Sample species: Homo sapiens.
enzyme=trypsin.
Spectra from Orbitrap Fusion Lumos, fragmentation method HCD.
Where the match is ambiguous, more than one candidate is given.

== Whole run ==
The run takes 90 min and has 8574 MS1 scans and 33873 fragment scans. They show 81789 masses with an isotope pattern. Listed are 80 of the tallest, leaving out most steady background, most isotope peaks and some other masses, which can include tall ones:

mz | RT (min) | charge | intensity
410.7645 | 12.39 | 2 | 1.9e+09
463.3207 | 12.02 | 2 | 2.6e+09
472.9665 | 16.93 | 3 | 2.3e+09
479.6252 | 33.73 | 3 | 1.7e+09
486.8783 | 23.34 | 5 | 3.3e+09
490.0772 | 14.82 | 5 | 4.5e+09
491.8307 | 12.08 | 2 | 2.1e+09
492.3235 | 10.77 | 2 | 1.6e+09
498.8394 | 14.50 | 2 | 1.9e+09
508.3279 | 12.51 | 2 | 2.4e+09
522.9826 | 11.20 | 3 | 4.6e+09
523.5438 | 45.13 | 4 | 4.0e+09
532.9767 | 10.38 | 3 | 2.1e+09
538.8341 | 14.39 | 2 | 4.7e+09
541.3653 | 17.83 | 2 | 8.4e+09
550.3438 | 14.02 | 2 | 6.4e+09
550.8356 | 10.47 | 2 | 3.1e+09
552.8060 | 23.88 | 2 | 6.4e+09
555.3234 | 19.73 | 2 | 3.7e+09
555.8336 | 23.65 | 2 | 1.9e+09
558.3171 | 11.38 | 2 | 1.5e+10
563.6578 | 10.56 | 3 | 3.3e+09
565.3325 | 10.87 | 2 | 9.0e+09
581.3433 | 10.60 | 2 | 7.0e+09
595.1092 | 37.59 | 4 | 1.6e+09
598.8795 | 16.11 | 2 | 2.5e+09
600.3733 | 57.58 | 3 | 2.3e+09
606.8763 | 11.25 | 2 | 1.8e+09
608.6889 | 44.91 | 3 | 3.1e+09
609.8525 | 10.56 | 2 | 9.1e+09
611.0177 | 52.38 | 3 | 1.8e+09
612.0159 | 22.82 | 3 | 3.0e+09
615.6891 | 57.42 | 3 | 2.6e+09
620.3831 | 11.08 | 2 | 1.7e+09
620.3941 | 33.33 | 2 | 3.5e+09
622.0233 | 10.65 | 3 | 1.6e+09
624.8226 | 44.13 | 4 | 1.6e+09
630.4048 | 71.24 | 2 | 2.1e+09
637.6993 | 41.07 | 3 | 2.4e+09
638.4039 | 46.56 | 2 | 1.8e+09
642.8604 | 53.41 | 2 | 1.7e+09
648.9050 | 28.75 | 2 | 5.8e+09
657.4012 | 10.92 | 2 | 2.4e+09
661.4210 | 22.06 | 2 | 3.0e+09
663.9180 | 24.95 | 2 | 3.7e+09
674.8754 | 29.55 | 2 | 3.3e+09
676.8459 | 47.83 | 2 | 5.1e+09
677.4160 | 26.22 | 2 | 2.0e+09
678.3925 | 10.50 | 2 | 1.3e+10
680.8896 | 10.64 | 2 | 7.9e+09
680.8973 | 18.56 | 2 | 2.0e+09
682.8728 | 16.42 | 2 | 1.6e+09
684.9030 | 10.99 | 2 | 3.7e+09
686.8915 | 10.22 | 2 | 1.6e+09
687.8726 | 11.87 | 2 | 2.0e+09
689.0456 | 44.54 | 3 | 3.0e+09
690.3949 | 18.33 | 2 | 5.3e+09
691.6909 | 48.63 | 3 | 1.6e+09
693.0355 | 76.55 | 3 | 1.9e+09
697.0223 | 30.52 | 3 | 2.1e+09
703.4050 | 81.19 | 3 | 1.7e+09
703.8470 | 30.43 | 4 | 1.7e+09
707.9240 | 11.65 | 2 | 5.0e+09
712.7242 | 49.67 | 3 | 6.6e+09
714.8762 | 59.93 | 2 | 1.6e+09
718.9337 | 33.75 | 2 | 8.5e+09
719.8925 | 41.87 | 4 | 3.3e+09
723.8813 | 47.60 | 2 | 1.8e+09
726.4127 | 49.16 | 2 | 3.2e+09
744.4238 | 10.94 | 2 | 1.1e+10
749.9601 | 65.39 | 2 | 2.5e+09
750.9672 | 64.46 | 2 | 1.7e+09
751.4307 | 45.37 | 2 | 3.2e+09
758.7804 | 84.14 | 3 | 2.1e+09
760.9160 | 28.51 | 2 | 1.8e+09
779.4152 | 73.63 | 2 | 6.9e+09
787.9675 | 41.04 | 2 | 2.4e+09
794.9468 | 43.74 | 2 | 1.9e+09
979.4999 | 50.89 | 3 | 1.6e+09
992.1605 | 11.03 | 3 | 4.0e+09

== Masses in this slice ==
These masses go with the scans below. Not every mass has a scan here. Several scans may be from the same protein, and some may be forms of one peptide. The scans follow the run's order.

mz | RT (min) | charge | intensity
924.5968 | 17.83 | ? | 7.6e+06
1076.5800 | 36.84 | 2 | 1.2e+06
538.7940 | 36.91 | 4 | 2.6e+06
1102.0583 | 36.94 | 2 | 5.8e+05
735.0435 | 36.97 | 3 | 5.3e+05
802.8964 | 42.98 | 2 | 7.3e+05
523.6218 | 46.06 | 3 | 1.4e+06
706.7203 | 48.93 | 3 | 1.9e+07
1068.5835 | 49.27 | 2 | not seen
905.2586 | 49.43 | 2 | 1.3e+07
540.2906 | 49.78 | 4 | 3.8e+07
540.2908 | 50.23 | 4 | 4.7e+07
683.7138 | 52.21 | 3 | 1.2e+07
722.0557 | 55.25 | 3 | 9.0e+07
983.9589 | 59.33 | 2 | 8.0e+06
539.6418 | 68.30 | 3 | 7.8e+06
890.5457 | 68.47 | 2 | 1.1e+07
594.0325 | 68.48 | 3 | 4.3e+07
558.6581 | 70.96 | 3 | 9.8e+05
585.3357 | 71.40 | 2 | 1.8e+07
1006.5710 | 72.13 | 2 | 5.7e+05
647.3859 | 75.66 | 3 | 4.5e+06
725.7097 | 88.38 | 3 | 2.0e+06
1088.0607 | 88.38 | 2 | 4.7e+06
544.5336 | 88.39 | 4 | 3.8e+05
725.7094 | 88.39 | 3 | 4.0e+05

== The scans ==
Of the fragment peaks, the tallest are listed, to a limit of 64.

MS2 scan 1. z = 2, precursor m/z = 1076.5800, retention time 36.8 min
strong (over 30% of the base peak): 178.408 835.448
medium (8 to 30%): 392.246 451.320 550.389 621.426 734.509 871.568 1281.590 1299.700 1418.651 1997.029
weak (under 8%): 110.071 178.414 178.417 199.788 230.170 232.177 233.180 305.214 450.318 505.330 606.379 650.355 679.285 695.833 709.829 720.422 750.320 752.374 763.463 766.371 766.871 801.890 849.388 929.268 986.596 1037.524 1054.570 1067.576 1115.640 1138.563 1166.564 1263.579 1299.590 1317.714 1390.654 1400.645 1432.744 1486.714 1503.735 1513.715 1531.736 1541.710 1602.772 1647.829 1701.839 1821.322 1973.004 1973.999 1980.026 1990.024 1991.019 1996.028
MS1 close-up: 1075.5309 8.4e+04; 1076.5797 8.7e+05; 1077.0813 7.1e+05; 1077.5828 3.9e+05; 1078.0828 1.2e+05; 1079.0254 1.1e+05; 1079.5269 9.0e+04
Putative peptide: [TMTpro]-SLTNDW[Oxidation]EDHLAVK[TMTpro]
Estimated probability: 90%
Protein: Heat shock protein HSP 90-alpha (HSP90AA1, P07900) (or a close relative)
Peaks accounted for:
110.071 → imm. H
305.214 → cleaved tag
392.246 → b(1)
451.320 → y(1)
505.330 → b(2)
550.389 → y(2)
606.379 → b(3)
621.426 → y(3)
650.355 → y(8)-H2O^2+
709.829 → b(9)^2+
720.422 → b(4)
734.509 → y(4)
766.371 → b(10)^2+
766.871 → b(10)^2+ iso1
801.890 → b(11)^2+
835.448 → b(5)
871.568 → y(5)
986.596 → y(6)
1037.524 → b(6)
1067.576 → prec-H2O^2+
1115.640 → y(7)
1138.563 → a(7)
1166.564 → b(7)
1263.579 → b(8)-H2O
1281.590 → b(8)
1299.700 → y(8)-H2O
1317.714 → y(8)
1390.654 → a(9)
1400.645 → b(9)-H2O
1418.651 → b(9)
1432.744 → y(9)
1503.735 → a(10)
1513.715 → b(10)-H2O
1531.736 → b(10)
1602.772 → b(11)
1647.829 → y(11)
1701.839 → b(12)

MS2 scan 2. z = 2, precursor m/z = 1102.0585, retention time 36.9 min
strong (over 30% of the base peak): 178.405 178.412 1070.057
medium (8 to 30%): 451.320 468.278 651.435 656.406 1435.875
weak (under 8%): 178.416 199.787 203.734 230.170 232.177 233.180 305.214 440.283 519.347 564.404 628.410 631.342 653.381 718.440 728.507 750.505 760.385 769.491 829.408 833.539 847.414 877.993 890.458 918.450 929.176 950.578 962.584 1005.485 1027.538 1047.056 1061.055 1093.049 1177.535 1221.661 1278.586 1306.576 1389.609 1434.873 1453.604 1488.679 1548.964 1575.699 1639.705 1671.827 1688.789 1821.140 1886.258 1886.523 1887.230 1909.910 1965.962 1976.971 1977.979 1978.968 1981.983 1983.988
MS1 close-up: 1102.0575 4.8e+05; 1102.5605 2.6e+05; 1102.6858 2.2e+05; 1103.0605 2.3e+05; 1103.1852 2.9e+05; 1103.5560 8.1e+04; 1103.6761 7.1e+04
Putative peptide: [TMTpro]-YYT[Formyl]SASGDEM[Oxidation]VSLK[TMTpro]
Estimated probability: 85%
Competing matches: [TMTpro]-YYTS[Formyl]ASGDEM[Oxidation]VSLK[TMTpro] (5%)
Protein: Heat shock protein HSP 90-alpha (HSP90AA1, P07900)
Peaks accounted for, taking the likeliest candidate:
305.214 → cleaved tag
440.283 → a(1)
451.320 → y(1)
468.278 → b(1)
564.404 → y(2)
631.342 → b(2)
651.435 → y(3)
750.505 → y(4)
760.385 → b(3)
829.408 → b(4)-H2O
833.539 → y(5)-CH4SO
847.414 → b(4)
890.458 → a(5)
918.450 → b(5)
962.584 → y(6)-CH4SO
1005.485 → b(6)
1070.057 → prec-CH4SO^2+
1093.049 → prec-H2O^2+
1177.535 → b(8)
1221.661 → y(9)-CH4SO
1278.586 → a(9)
1306.576 → b(9)
1389.609 → b(10)-CH4SO
1453.604 → b(10)
1488.679 → b(11)-CH4SO
1639.705 → b(12)
1688.789 → b(13)-CH4SO

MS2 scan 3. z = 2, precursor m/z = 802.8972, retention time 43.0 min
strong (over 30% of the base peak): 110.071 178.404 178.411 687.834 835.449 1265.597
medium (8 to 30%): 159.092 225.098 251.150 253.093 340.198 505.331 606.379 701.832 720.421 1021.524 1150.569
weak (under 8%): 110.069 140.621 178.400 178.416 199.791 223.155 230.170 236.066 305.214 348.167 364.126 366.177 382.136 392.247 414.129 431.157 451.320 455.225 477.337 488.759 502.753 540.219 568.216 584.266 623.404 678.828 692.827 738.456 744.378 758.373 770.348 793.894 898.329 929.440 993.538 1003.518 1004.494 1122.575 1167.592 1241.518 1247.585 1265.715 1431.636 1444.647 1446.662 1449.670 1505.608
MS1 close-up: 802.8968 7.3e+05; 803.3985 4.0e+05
Compared with scan 1, this peptide measures about 547.37 Da lighter. Shared peaks include that scan's b(1), b(2), b(3), b(4) and b(5). Moved by the same mass: scan 1's y(8) to 770.348 (y(6) here).
Putative peptide: [TMTpro]-SLTNDWEDHLA
Estimated probability: 99%
Protein: Heat shock protein HSP 90-alpha (HSP90AA1, P07900) (or a close relative)
Peaks accounted for:
110.071 → imm. H
159.092 → imm. W
223.155 → internal-HL-CO
225.098 → internal-DH-CO
251.150 → internal-HL
253.093 → internal-DH
305.214 → cleaved tag
340.198 → y(3)
364.126 → internal-EDH-H2O
366.177 → internal-DHL
382.136 → internal-EDH
392.247 → b(1)
431.157 → internal-DWE
455.225 → y(4)
477.337 → a(2)
505.331 → b(2)
568.216 → internal-WEDH
584.266 → y(5)
606.379 → b(3)
692.827 → b(9)-H2O^2+
701.832 → b(9)^2+
720.421 → b(4)
758.373 → b(10)^2+
770.348 → y(6)
793.894 → prec-H2O^2+
835.449 → b(5)
993.538 → a(6)
1003.518 → b(6)-H2O
1004.494 → b(6)-NH3
1021.524 → b(6)
1122.575 → a(7)
1150.569 → b(7)
1247.585 → b(8)-H2O
1265.597 → b(8)

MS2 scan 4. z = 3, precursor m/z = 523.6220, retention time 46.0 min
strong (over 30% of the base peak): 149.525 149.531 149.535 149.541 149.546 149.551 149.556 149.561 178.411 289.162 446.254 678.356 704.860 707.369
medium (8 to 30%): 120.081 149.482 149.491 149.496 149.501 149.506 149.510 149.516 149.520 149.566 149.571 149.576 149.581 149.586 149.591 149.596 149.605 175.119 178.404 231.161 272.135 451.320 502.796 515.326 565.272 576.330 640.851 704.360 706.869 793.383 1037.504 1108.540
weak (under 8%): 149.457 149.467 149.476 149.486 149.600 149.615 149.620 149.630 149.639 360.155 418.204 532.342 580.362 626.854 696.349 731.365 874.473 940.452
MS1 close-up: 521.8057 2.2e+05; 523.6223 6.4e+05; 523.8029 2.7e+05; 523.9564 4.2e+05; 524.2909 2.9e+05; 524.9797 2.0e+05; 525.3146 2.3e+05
Putative peptide: [TMTpro]-RAPFDLFENR
Estimated probability: 99%
Protein: Heat shock protein HSP 90-alpha (HSP90AA1, P07900)
Peaks accounted for:
120.081 → imm. F
175.119 → y(1)
231.161 → b(1)^2+
272.135 → y(2)-NH3
289.162 → y(2)
360.155 → internal-PFD
418.204 → y(3)
446.254 → b(5)^2+
502.796 → b(6)^2+
515.326 → b(2)-NH3
565.272 → y(4)
576.330 → b(7)^2+
640.851 → b(8)^2+
678.356 → y(5)
793.383 → y(6)
874.473 → b(5)-NH3
940.452 → y(7)
1037.504 → y(8)
1108.540 → y(9)

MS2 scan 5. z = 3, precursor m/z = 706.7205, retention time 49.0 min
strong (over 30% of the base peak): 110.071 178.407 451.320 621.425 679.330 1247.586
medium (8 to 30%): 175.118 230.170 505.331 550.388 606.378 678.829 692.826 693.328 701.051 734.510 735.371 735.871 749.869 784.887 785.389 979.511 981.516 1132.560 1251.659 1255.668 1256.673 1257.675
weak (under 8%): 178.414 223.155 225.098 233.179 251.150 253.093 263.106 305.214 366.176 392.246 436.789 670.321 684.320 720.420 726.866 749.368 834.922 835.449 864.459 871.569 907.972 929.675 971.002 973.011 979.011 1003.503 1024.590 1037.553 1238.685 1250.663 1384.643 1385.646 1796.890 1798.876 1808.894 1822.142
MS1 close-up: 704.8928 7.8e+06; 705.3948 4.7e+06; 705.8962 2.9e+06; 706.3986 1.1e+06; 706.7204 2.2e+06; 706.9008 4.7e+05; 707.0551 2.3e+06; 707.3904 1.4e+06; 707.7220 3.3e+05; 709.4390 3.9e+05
Against scan 1, the neutral mass is about 34.01 Da lighter. Recurring here: scan 1's b(3), b(4), b(5), y(1), y(2), y(3), y(4) and y(5). Shifted by that mass, divided by the ion's charge: scan 1's b(7) to 1132.560, b(8) to 1247.586, b(9) to 1384.643, b(9)^2+ to 692.826, b(10)^2+ to 749.368.
Putative peptide: [TMTpro]-SLTNDWE[Dehydrated]DHLAVK[TMTpro]
Estimated probability: 50%
Competing matches: [TMTpro]-SLTND[Dehydrated]WEDHLAVK[TMTpro] (20%); [TMTpro]-SLTNDWED[Dehydrated]HLAVK[TMTpro] (15%)
Protein: Heat shock protein HSP 90-alpha (HSP90AA1, P07900) (or a close relative)
Peaks accounted for, taking the likeliest candidate:
110.071 → imm. H
223.155 → internal-HL-CO
225.098 → internal-DH-CO
251.150 → internal-HL
253.093 → internal-DH
305.214 → cleaved tag
366.176 → internal-DHL
392.246 → b(1)
451.320 → y(1)
505.331 → b(2)
550.388 → y(2)
606.378 → b(3)
621.425 → y(3)
684.320 → b(9)-NH3^2+
692.826 → b(9)^2+
693.328 → b(9)^2+ iso1
701.051 → prec-NH3^3+
720.420 → b(4)
734.510 → y(4)
749.368 → b(10)^2+
749.869 → b(10)^2+ iso1
784.887 → b(11)^2+
785.389 → b(11)^2+ iso1
835.449 → b(5)
871.569 → y(5)
1132.560 → b(7)
1247.586 → b(8)
1384.643 → b(9)
1385.646 → b(9) iso1

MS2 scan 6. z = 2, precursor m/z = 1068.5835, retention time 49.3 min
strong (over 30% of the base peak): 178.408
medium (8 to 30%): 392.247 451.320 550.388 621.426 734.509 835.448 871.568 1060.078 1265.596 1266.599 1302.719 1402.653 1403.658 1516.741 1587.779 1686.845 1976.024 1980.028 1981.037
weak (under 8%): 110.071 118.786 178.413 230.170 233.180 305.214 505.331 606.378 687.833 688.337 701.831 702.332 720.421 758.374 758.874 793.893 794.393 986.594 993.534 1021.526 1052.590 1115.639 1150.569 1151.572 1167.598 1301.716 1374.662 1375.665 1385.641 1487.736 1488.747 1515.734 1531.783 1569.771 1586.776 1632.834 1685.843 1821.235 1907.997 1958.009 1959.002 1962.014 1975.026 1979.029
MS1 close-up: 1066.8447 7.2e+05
Against scan 1, this peptide measures about 15.99 Da lighter. The peaks in common include scan 1's b(5), y(1), y(2), y(3), y(4), y(5), y(6) and y(7). Moved by the same mass, divided by the ion's charge: scan 1's b(6) to 1021.526, b(7) to 1150.569, b(8) to 1265.596, b(9) to 1402.653, b(9)^2+ to 701.831.
Putative peptide: [TMTpro]-SLTNDWEDHLAVK[TMTpro]
Estimated probability: 99%
Protein: Heat shock protein HSP 90-alpha (HSP90AA1, P07900) (or a close relative)
Peaks accounted for:
110.071 → imm. H
305.214 → cleaved tag
392.247 → b(1)
451.320 → y(1)
505.331 → b(2)
550.388 → y(2)
606.378 → b(3)
621.426 → y(3)
701.831 → b(9)^2+
702.332 → b(9)^2+ iso1
720.421 → b(4)
734.509 → y(4)
758.374 → b(10)^2+
758.874 → b(10)^2+ iso1
793.893 → b(11)^2+
835.448 → b(5)
871.568 → y(5)
986.594 → y(6)
993.534 → a(6)
1021.526 → b(6)
1060.078 → prec-NH3^2+
1115.639 → y(7)
1150.569 → b(7)
1151.572 → b(7) iso1
1265.596 → b(8)
1266.599 → b(8) iso1
1301.716 → y(8)
1302.719 → y(8) iso1
1374.662 → a(9)
1375.665 → a(9) iso1
1402.653 → b(9)
1403.658 → b(9) iso1
1487.736 → a(10)
1515.734 → b(10)
1586.776 → b(11)
1685.843 → b(12)

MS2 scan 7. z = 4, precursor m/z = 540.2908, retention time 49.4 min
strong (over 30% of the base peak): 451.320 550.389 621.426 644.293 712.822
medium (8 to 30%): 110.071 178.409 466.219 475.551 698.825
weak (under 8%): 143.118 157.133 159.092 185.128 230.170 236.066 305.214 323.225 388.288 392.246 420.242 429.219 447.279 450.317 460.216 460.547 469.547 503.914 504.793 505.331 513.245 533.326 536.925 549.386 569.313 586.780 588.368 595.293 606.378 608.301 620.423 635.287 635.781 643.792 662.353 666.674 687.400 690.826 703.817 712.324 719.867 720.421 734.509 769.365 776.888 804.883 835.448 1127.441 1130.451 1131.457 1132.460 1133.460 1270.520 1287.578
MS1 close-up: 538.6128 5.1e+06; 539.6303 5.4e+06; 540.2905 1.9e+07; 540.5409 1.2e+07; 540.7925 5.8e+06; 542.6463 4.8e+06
Relative to scan 6, this peptide measures about 21.98 Da heavier. The peaks in common include that scan's b(2), b(3), b(4), b(5), y(1), y(2), y(3) and y(4). Moved by the same mass, divided by the ion's charge: that scan's b(8) to 1287.578, b(9)^2+ to 712.822, b(10)^2+ to 769.365, b(11)^2+ to 804.883.
Putative peptide: [TMTpro]-SLTNDWEDHLAVK[TMTpro] with a sodium ion in place of a proton (+21.982 Da) (unlocalised)
Estimated probability: 90%
Protein: Heat shock protein HSP 90-alpha (HSP90AA1, P07900) (or a close relative)
Peaks accounted for:
110.071 → imm. H
157.133 → internal-LA-CO
159.092 → imm. W
185.128 → internal-LA
305.214 → cleaved tag
392.246 → b(1)
451.320 → y(1)
505.331 → b(2)
550.389 → y(2)
569.313 → y(7)^2+
588.368 → b(3)-H2O
606.378 → b(3)
621.426 → y(3)
662.353 → y(8)^2+
703.817 → b(9)-H2O^2+
712.822 → b(9)^2+
719.867 → y(9)^2+
720.421 → b(4)
734.509 → y(4)
769.365 → b(10)^2+
776.888 → y(10)^2+
804.883 → b(11)^2+
835.448 → b(5)
1287.578 → b(8)

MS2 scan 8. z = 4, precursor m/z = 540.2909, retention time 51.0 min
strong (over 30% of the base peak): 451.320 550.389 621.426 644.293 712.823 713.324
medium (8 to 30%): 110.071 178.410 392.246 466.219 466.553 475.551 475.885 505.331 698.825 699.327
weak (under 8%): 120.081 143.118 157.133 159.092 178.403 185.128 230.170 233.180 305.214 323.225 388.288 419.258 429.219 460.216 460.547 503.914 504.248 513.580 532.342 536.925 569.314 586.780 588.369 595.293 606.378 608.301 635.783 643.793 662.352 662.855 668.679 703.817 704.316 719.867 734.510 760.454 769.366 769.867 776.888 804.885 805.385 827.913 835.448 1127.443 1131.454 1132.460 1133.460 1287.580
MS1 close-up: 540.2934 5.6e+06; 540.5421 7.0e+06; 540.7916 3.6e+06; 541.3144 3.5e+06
The same precursor as scan 7, but 2 min later. A modification may sit on another residue here, which would move the fragments between the two sites. Shared peaks include that scan's y(1), y(2), y(3), y(4), y(7)^2+, y(8)^2+, y(9)^2+ and y(10)^2+.
Putative peptide: [TMTpro]-SLTNDWEDHLAVK[TMTpro] and a sodium ion in place of a proton (+21.982 Da), position not fixed by the fragments
Estimated probability: 90%
Protein: Heat shock protein HSP 90-alpha (HSP90AA1, P07900) (or a close relative)
Peaks accounted for:
110.071 → imm. H
157.133 → internal-LA-CO
159.092 → imm. W
185.128 → internal-LA
305.214 → cleaved tag
392.246 → b(1)
451.320 → y(1)
505.331 → b(2)
550.389 → y(2)
569.314 → y(7)^2+
588.369 → b(3)-H2O
606.378 → b(3)
621.426 → y(3)
662.352 → y(8)^2+
662.855 → y(8)^2+ iso1
703.817 → b(9)-H2O^2+
704.316 → b(9)-NH3^2+
712.823 → b(9)^2+
713.324 → b(9)^2+ iso1
719.867 → y(9)^2+
734.510 → y(4)
769.366 → b(10)^2+
769.867 → b(10)^2+ iso1
776.888 → y(10)^2+
804.885 → b(11)^2+
835.448 → b(5)
1287.580 → b(8)

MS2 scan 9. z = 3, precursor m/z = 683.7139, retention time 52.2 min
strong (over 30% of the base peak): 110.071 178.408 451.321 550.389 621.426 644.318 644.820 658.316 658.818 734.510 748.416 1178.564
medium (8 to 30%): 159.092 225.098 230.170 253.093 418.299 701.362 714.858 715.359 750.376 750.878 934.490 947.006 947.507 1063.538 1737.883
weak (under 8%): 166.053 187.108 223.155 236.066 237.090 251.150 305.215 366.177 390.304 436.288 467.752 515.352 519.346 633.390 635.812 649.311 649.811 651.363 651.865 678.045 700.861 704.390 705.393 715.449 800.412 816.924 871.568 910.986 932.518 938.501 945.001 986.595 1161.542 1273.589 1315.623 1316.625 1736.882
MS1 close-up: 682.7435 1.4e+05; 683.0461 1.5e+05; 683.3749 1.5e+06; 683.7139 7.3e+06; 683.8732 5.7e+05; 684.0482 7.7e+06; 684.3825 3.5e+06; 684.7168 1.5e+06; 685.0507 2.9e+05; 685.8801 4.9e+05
Relative to scan 6, this peptide measures about 87.03 Da lighter. Recurring here: scan 6's y(1), y(2), y(3), y(4), y(5) and y(6). Moved by the same mass: scan 6's b(2) to 418.299 (b(1) here), b(3) to 519.346 (b(2) here), b(4) to 633.390 (b(3) here), b(5) to 748.416 (b(4) here), b(6) to 934.490 (b(5) here).
Putative peptide: [TMTpro]-LTNDWEDHLAVK[TMTpro]
Estimated probability: 99%
Protein: Heat shock protein HSP 90-alpha (HSP90AA1, P07900) (or a close relative)
Peaks accounted for:
110.071 → imm. H
159.092 → imm. W
223.155 → internal-HL-CO
225.098 → internal-DH-CO
251.150 → internal-HL
253.093 → internal-DH
305.215 → cleaved tag
366.177 → internal-DHL
390.304 → a(1)
418.299 → b(1)
436.288 → y(5)^2+
451.321 → y(1)
519.346 → b(2)
550.389 → y(2)
621.426 → y(3)
633.390 → b(3)
649.311 → b(8)-H2O^2+
649.811 → b(8)-H2O^2+ iso1
651.363 → y(8)^2+
651.865 → y(8)^2+ iso1
658.316 → b(8)^2+
658.818 → b(8)^2+ iso1
678.045 → prec-NH3^3+
714.858 → b(9)^2+
715.359 → b(9)^2+ iso1
734.510 → y(4)
748.416 → b(4)
750.376 → b(10)^2+
750.878 → b(10)^2+ iso1
871.568 → y(5)
934.490 → b(5)
986.595 → y(6)
1063.538 → b(6)
1161.542 → b(7)-NH3
1178.564 → b(7)
1315.623 → b(8)
1316.625 → b(8) iso1

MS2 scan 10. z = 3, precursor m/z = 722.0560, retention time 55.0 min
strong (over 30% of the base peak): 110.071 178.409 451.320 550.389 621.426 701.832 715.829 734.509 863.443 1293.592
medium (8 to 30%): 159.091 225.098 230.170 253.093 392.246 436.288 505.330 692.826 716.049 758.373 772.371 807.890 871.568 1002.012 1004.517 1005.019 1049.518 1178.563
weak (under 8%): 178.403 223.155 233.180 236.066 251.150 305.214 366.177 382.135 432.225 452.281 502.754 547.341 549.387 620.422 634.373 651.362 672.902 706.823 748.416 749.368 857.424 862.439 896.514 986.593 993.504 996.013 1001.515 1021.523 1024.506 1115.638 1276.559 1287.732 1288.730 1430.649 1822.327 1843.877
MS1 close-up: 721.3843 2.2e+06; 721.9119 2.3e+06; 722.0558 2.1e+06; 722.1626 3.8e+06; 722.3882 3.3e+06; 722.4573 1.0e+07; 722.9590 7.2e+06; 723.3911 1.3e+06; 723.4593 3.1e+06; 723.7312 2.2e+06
Compared with scan 6, this peptide measures about 27.99 Da heavier. The peaks in common include that scan's b(2), y(1), y(2), y(3), y(4), y(5), y(6) and y(7). Shifted by that mass: that scan's b(3) to 634.373, b(4) to 748.416, b(5) to 863.443, b(6) to 1049.518, b(7) to 1178.563.
Putative peptide: [TMTpro]-SLT[Formyl]NDWEDHLAVK[TMTpro]
Estimated probability: 90%
Protein: Heat shock protein HSP 90-alpha (HSP90AA1, P07900) (or a close relative)
Peaks accounted for:
110.071 → imm. H
159.091 → imm. W
223.155 → internal-HL-CO
225.098 → internal-DH-CO
251.150 → internal-HL
253.093 → internal-DH
305.214 → cleaved tag
366.177 → internal-DHL
382.135 → internal-EDH
392.246 → b(1)
436.288 → y(5)^2+
451.320 → y(1)
505.330 → b(2)
550.389 → y(2)
621.426 → y(3)
634.373 → b(3)
651.362 → y(8)^2+
706.823 → b(9)-H2O^2+
715.829 → b(9)^2+
716.049 → prec-H2O^3+
734.509 → y(4)
748.416 → b(4)
772.371 → b(10)^2+
807.890 → b(11)^2+
857.424 → b(12)^2+
863.443 → b(5)
871.568 → y(5)
986.593 → y(6)
1021.523 → a(6)
1049.518 → b(6)
1115.638 → y(7)
1178.563 → b(7)
1276.559 → b(8)-NH3
1293.592 → b(8)
1430.649 → b(9)

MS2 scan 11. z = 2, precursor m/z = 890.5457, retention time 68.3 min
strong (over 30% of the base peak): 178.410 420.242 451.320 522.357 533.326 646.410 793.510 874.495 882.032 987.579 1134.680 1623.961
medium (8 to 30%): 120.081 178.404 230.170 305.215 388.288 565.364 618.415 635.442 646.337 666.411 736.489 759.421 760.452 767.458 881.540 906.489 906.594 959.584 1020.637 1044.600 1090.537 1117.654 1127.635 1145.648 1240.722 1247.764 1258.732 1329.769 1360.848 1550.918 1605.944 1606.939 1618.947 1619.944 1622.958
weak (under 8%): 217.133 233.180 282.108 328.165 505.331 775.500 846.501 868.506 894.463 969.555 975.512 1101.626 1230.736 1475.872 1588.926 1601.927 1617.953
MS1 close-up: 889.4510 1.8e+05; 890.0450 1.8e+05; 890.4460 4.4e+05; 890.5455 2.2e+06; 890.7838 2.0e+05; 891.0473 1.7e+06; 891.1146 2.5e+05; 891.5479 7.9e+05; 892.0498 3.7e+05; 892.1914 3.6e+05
Putative peptide: [TMTpro]-DLINNLGTIAK[TMTpro]
Estimated probability: 99%
Protein: Heat shock protein HSP 90-alpha (HSP90AA1, P07900) (or a close relative)
Peaks accounted for:
305.215 → cleaved tag
420.242 → b(1)
451.320 → y(1)
505.331 → a(2)
522.357 → y(2)
533.326 → b(2)
618.415 → a(3)
635.442 → y(3)
646.410 → b(3)
736.489 → y(4)
760.452 → b(4)
775.500 → y(5)-H2O
793.510 → y(5)
846.501 → a(5)
874.495 → b(5)
881.540 → prec-H2O^2+
882.032 → prec-NH3^2+
906.594 → y(6)
959.584 → a(6)
987.579 → b(6)
1020.637 → y(7)
1044.600 → b(7)
1117.654 → y(8)-NH3
1127.635 → b(8)-H2O
1134.680 → y(8)
1145.648 → b(8)
1230.736 → y(9)-NH3
1240.722 → b(9)-H2O
1247.764 → y(9)
1258.732 → b(9)
1329.769 → b(10)
1360.848 → y(10)

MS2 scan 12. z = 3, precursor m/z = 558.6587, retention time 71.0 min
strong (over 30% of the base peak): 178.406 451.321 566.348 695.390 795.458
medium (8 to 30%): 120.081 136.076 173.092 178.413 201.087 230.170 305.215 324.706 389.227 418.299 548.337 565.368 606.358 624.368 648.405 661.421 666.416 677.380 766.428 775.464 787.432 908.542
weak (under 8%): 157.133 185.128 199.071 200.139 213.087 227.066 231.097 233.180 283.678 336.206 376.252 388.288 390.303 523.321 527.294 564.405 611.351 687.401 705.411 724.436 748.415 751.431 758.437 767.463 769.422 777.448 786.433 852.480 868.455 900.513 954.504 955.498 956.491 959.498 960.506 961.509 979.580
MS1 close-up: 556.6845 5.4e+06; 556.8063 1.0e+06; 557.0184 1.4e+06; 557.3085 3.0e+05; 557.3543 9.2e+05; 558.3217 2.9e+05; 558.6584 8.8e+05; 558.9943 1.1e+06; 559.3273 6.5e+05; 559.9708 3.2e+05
Putative peptide: [TMTpro]-LFTELAEDK[TMTpro]
Estimated probability: 99%
Protein: Heat shock protein HSP 90-alpha (HSP90AA1, P07900)
Peaks accounted for:
120.081 → imm. F
157.133 → internal-LA-CO
173.092 → internal-AE-CO
185.128 → internal-LA
201.087 → internal-AE
213.087 → internal-TE-H2O
231.097 → internal-TE
283.678 → y(2)^2+
305.215 → cleaved tag
390.303 → a(1)
418.299 → b(1)
451.321 → y(1)
548.337 → y(2)-H2O
565.368 → b(2)
566.348 → y(2)
648.405 → b(3)-H2O
666.416 → b(3)
677.380 → y(3)-H2O
695.390 → y(3)
748.415 → y(4)-H2O
766.428 → y(4)
767.463 → a(4)
777.448 → b(4)-H2O
795.458 → b(4)
908.542 → b(5)
979.580 → b(6)

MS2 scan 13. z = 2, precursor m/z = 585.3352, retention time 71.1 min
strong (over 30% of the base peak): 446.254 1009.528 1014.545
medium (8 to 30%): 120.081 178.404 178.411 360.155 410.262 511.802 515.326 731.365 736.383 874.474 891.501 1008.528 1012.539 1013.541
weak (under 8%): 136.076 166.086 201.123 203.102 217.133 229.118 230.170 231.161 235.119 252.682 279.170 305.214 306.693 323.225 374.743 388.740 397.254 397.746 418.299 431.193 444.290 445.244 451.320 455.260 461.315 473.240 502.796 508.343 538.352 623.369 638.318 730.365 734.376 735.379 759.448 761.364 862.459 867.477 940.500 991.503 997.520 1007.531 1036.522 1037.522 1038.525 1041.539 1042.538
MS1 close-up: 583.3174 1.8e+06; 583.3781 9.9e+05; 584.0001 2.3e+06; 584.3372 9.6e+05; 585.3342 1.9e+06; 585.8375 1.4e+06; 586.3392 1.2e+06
Compared with scan 4, the neutral mass is about 399.19 Da lighter. The peaks in common include that scan's b(5)^2+ and b(6)^2+. Moved by the same mass: that scan's y(4) to 166.086 (y(1) here), y(5) to 279.170 (y(2) here), y(8) to 638.318 (y(5) here).
Putative peptide: [TMTpro]-RAPFDLF
Estimated probability: 95%
Protein: Heat shock protein HSP 90-alpha (HSP90AA1, P07900) (or a close relative)
Peaks accounted for:
120.081 → imm. F
166.086 → y(1)
279.170 → y(2)
305.214 → cleaved tag
360.155 → internal-PFD
388.740 → b(4)^2+
431.193 → internal-APFD
446.254 → b(5)^2+
461.315 → b(1)
473.240 → internal-PFDL
502.796 → b(6)^2+
515.326 → b(2)-NH3
638.318 → y(5)
759.448 → b(4)-NH3
874.474 → b(5)-NH3
891.501 → b(5)

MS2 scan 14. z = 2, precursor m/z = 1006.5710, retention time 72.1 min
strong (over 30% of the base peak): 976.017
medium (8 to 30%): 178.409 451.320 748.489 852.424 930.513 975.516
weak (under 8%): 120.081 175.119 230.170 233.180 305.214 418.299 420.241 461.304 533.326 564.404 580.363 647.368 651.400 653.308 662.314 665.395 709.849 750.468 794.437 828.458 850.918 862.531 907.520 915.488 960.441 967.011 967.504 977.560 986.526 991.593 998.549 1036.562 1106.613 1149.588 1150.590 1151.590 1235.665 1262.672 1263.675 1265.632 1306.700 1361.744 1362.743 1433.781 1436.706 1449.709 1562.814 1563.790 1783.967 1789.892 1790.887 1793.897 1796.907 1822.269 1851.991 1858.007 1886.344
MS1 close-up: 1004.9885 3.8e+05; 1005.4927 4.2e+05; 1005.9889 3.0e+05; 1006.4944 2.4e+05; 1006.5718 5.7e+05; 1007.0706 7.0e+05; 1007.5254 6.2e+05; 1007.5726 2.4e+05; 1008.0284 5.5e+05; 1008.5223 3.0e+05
Putative peptide: [TMTpro]-GVGFYSAYLVAEK[TMTpro]
Estimated probability: 90%
Protein: Heat shock protein HSP 90-alpha (HSP90AA1, P07900) (or a close relative)
Peaks accounted for:
120.081 → imm. F
305.214 → cleaved tag
451.320 → y(1)
461.304 → b(2)
580.363 → y(2)
651.400 → y(3)
665.395 → b(4)
750.468 → y(4)
828.458 → b(5)
915.488 → b(6)
986.526 → b(7)
1149.588 → b(8)
1150.590 → b(8) iso1
1262.672 → b(9)
1263.675 → b(9) iso1
1361.744 → b(10)

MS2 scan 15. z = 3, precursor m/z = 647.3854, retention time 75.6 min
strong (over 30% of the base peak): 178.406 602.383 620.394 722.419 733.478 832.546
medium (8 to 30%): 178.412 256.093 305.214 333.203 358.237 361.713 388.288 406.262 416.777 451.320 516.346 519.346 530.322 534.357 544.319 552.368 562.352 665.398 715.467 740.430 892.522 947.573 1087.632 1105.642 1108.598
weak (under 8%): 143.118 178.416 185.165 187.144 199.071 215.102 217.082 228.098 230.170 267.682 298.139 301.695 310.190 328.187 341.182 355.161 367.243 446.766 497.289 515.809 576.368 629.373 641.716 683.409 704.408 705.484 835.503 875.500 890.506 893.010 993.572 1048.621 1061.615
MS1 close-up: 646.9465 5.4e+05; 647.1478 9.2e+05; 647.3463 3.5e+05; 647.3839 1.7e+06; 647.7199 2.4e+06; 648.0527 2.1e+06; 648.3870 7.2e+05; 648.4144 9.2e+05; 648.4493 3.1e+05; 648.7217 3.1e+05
Putative peptide: no confident match

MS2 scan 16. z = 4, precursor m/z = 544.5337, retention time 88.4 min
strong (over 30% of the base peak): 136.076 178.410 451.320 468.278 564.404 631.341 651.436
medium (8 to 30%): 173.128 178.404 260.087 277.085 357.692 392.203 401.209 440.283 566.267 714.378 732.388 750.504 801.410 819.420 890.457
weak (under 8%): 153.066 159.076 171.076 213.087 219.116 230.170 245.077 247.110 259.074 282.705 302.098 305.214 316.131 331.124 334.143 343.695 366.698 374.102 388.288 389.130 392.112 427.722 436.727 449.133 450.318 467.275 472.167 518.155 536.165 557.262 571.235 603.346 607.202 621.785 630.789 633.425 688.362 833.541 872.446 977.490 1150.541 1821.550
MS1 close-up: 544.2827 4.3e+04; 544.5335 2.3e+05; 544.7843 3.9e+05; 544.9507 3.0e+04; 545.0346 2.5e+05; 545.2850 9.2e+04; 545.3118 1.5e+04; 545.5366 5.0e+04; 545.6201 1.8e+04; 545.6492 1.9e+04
Relative to scan 2, this peptide measures about 28.00 Da lighter. The peaks in common include scan 2's b(1), b(2), y(1), y(2), y(3) and y(4). Moved by the same mass: that scan's b(3) to 732.388, b(4) to 819.420, b(5) to 890.457, b(6) to 977.490.
Putative peptide: [TMTpro]-YYTSASGDEM[Oxidation]VSLK[TMTpro]
Estimated probability: 99%
Protein: Heat shock protein HSP 90-alpha (HSP90AA1, P07900)
Peaks accounted for:
136.076 → imm. Y
159.076 → internal-SA
219.116 → internal-M[Oxidation]V-CO
245.077 → internal-DE
247.110 → internal-M[Oxidation]V
259.074 → internal-EM[Oxidation]-H2O
260.087 → internal-SGD
277.085 → internal-EM[Oxidation]
282.705 → y(2)^2+
302.098 → internal-GDE
305.214 → cleaved tag
316.131 → internal-M[Oxidation]VS-H2O
331.124 → internal-ASGD
334.143 → internal-M[Oxidation]VS
374.102 → internal-DEM[Oxidation]-H2O
389.130 → internal-SGDE
392.112 → internal-DEM[Oxidation]
440.283 → a(1)
449.133 → internal-GDEM[Oxidation]
451.320 → y(1)
468.278 → b(1)
564.404 → y(2)
603.346 → a(2)
631.341 → b(2)
633.425 → y(3)-H2O
651.436 → y(3)
714.378 → b(3)-H2O
732.388 → b(3)
750.504 → y(4)
801.410 → b(4)-H2O
819.420 → b(4)
833.541 → y(5)-CH4SO
872.446 → b(5)-H2O
890.457 → b(5)
977.490 → b(6)

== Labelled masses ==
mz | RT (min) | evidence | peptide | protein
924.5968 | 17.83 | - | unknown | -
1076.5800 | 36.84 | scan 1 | [TMTpro]-SLTNDW[Oxidation]EDHLAVK[TMTpro] | HSP90AA1 (or a close relative)
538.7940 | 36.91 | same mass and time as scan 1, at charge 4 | [TMTpro]-SLTNDW[Oxidation]EDHLAVK[TMTpro] | HSP90AA1 (or a close relative)
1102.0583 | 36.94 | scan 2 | [TMTpro]-YYT[Formyl]SASGDEM[Oxidation]VSLK[TMTpro] (site uncertain) | HSP90AA1
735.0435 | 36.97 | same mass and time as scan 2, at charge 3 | [TMTpro]-YYT[Formyl]SASGDEM[Oxidation]VSLK[TMTpro] (site uncertain) | HSP90AA1
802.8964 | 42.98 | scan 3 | [TMTpro]-SLTNDWEDHLA | HSP90AA1 (or a close relative)
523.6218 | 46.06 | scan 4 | [TMTpro]-RAPFDLFENR | HSP90AA1
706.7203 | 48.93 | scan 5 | [TMTpro]-SLTNDWE[Dehydrated]DHLAVK[TMTpro] (site uncertain) | HSP90AA1 (or a close relative)
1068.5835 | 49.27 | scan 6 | [TMTpro]-SLTNDWEDHLAVK[TMTpro] | HSP90AA1 (or a close relative)
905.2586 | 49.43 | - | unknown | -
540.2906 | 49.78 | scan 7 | [TMTpro]-SLTNDWEDHLAVK[TMTpro] with a sodium ion in place of a proton (+21.982 Da) (unlocalised) | HSP90AA1 (or a close relative)
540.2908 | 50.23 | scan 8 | [TMTpro]-SLTNDWEDHLAVK[TMTpro] with a sodium ion in place of a proton (+21.982 Da); the site is not settled | HSP90AA1 (or a close relative)
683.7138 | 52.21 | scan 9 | [TMTpro]-LTNDWEDHLAVK[TMTpro] | HSP90AA1 (or a close relative)
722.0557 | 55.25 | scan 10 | [TMTpro]-SLT[Formyl]NDWEDHLAVK[TMTpro] | HSP90AA1 (or a close relative)
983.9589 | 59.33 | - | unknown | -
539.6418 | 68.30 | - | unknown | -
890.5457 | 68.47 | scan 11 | [TMTpro]-DLINNLGTIAK[TMTpro] | HSP90AA1 (or a close relative)
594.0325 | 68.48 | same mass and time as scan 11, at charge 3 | [TMTpro]-DLINNLGTIAK[TMTpro] | HSP90AA1 (or a close relative)
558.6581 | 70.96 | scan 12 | [TMTpro]-LFTELAEDK[TMTpro] | HSP90AA1
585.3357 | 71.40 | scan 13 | [TMTpro]-RAPFDLF | HSP90AA1 (or a close relative)
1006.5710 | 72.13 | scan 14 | [TMTpro]-GVGFYSAYLVAEK[TMTpro] | HSP90AA1 (or a close relative)
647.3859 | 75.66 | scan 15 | unknown | -
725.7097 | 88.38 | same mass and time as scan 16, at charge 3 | [TMTpro]-YYTSASGDEM[Oxidation]VSLK[TMTpro] | HSP90AA1
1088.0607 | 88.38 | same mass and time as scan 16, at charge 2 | [TMTpro]-YYTSASGDEM[Oxidation]VSLK[TMTpro] | HSP90AA1
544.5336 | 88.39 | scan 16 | [TMTpro]-YYTSASGDEM[Oxidation]VSLK[TMTpro] | HSP90AA1
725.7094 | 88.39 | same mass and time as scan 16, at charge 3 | [TMTpro]-YYTSASGDEM[Oxidation]VSLK[TMTpro] | HSP90AA1

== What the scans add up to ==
- Scans 1, 2, 3, 4, 5, 6, 7, 8, 9, 10, 11, 12, 13, 14 and 16: 9 peptides of Heat shock protein HSP 90-alpha (HSP90AA1, P07900). These scans cover residues 102-112, 135-147, 315-327, 346-355, 423-431 and 465-478 of its 732 residues. 6 of the peptides could also come from a close relative.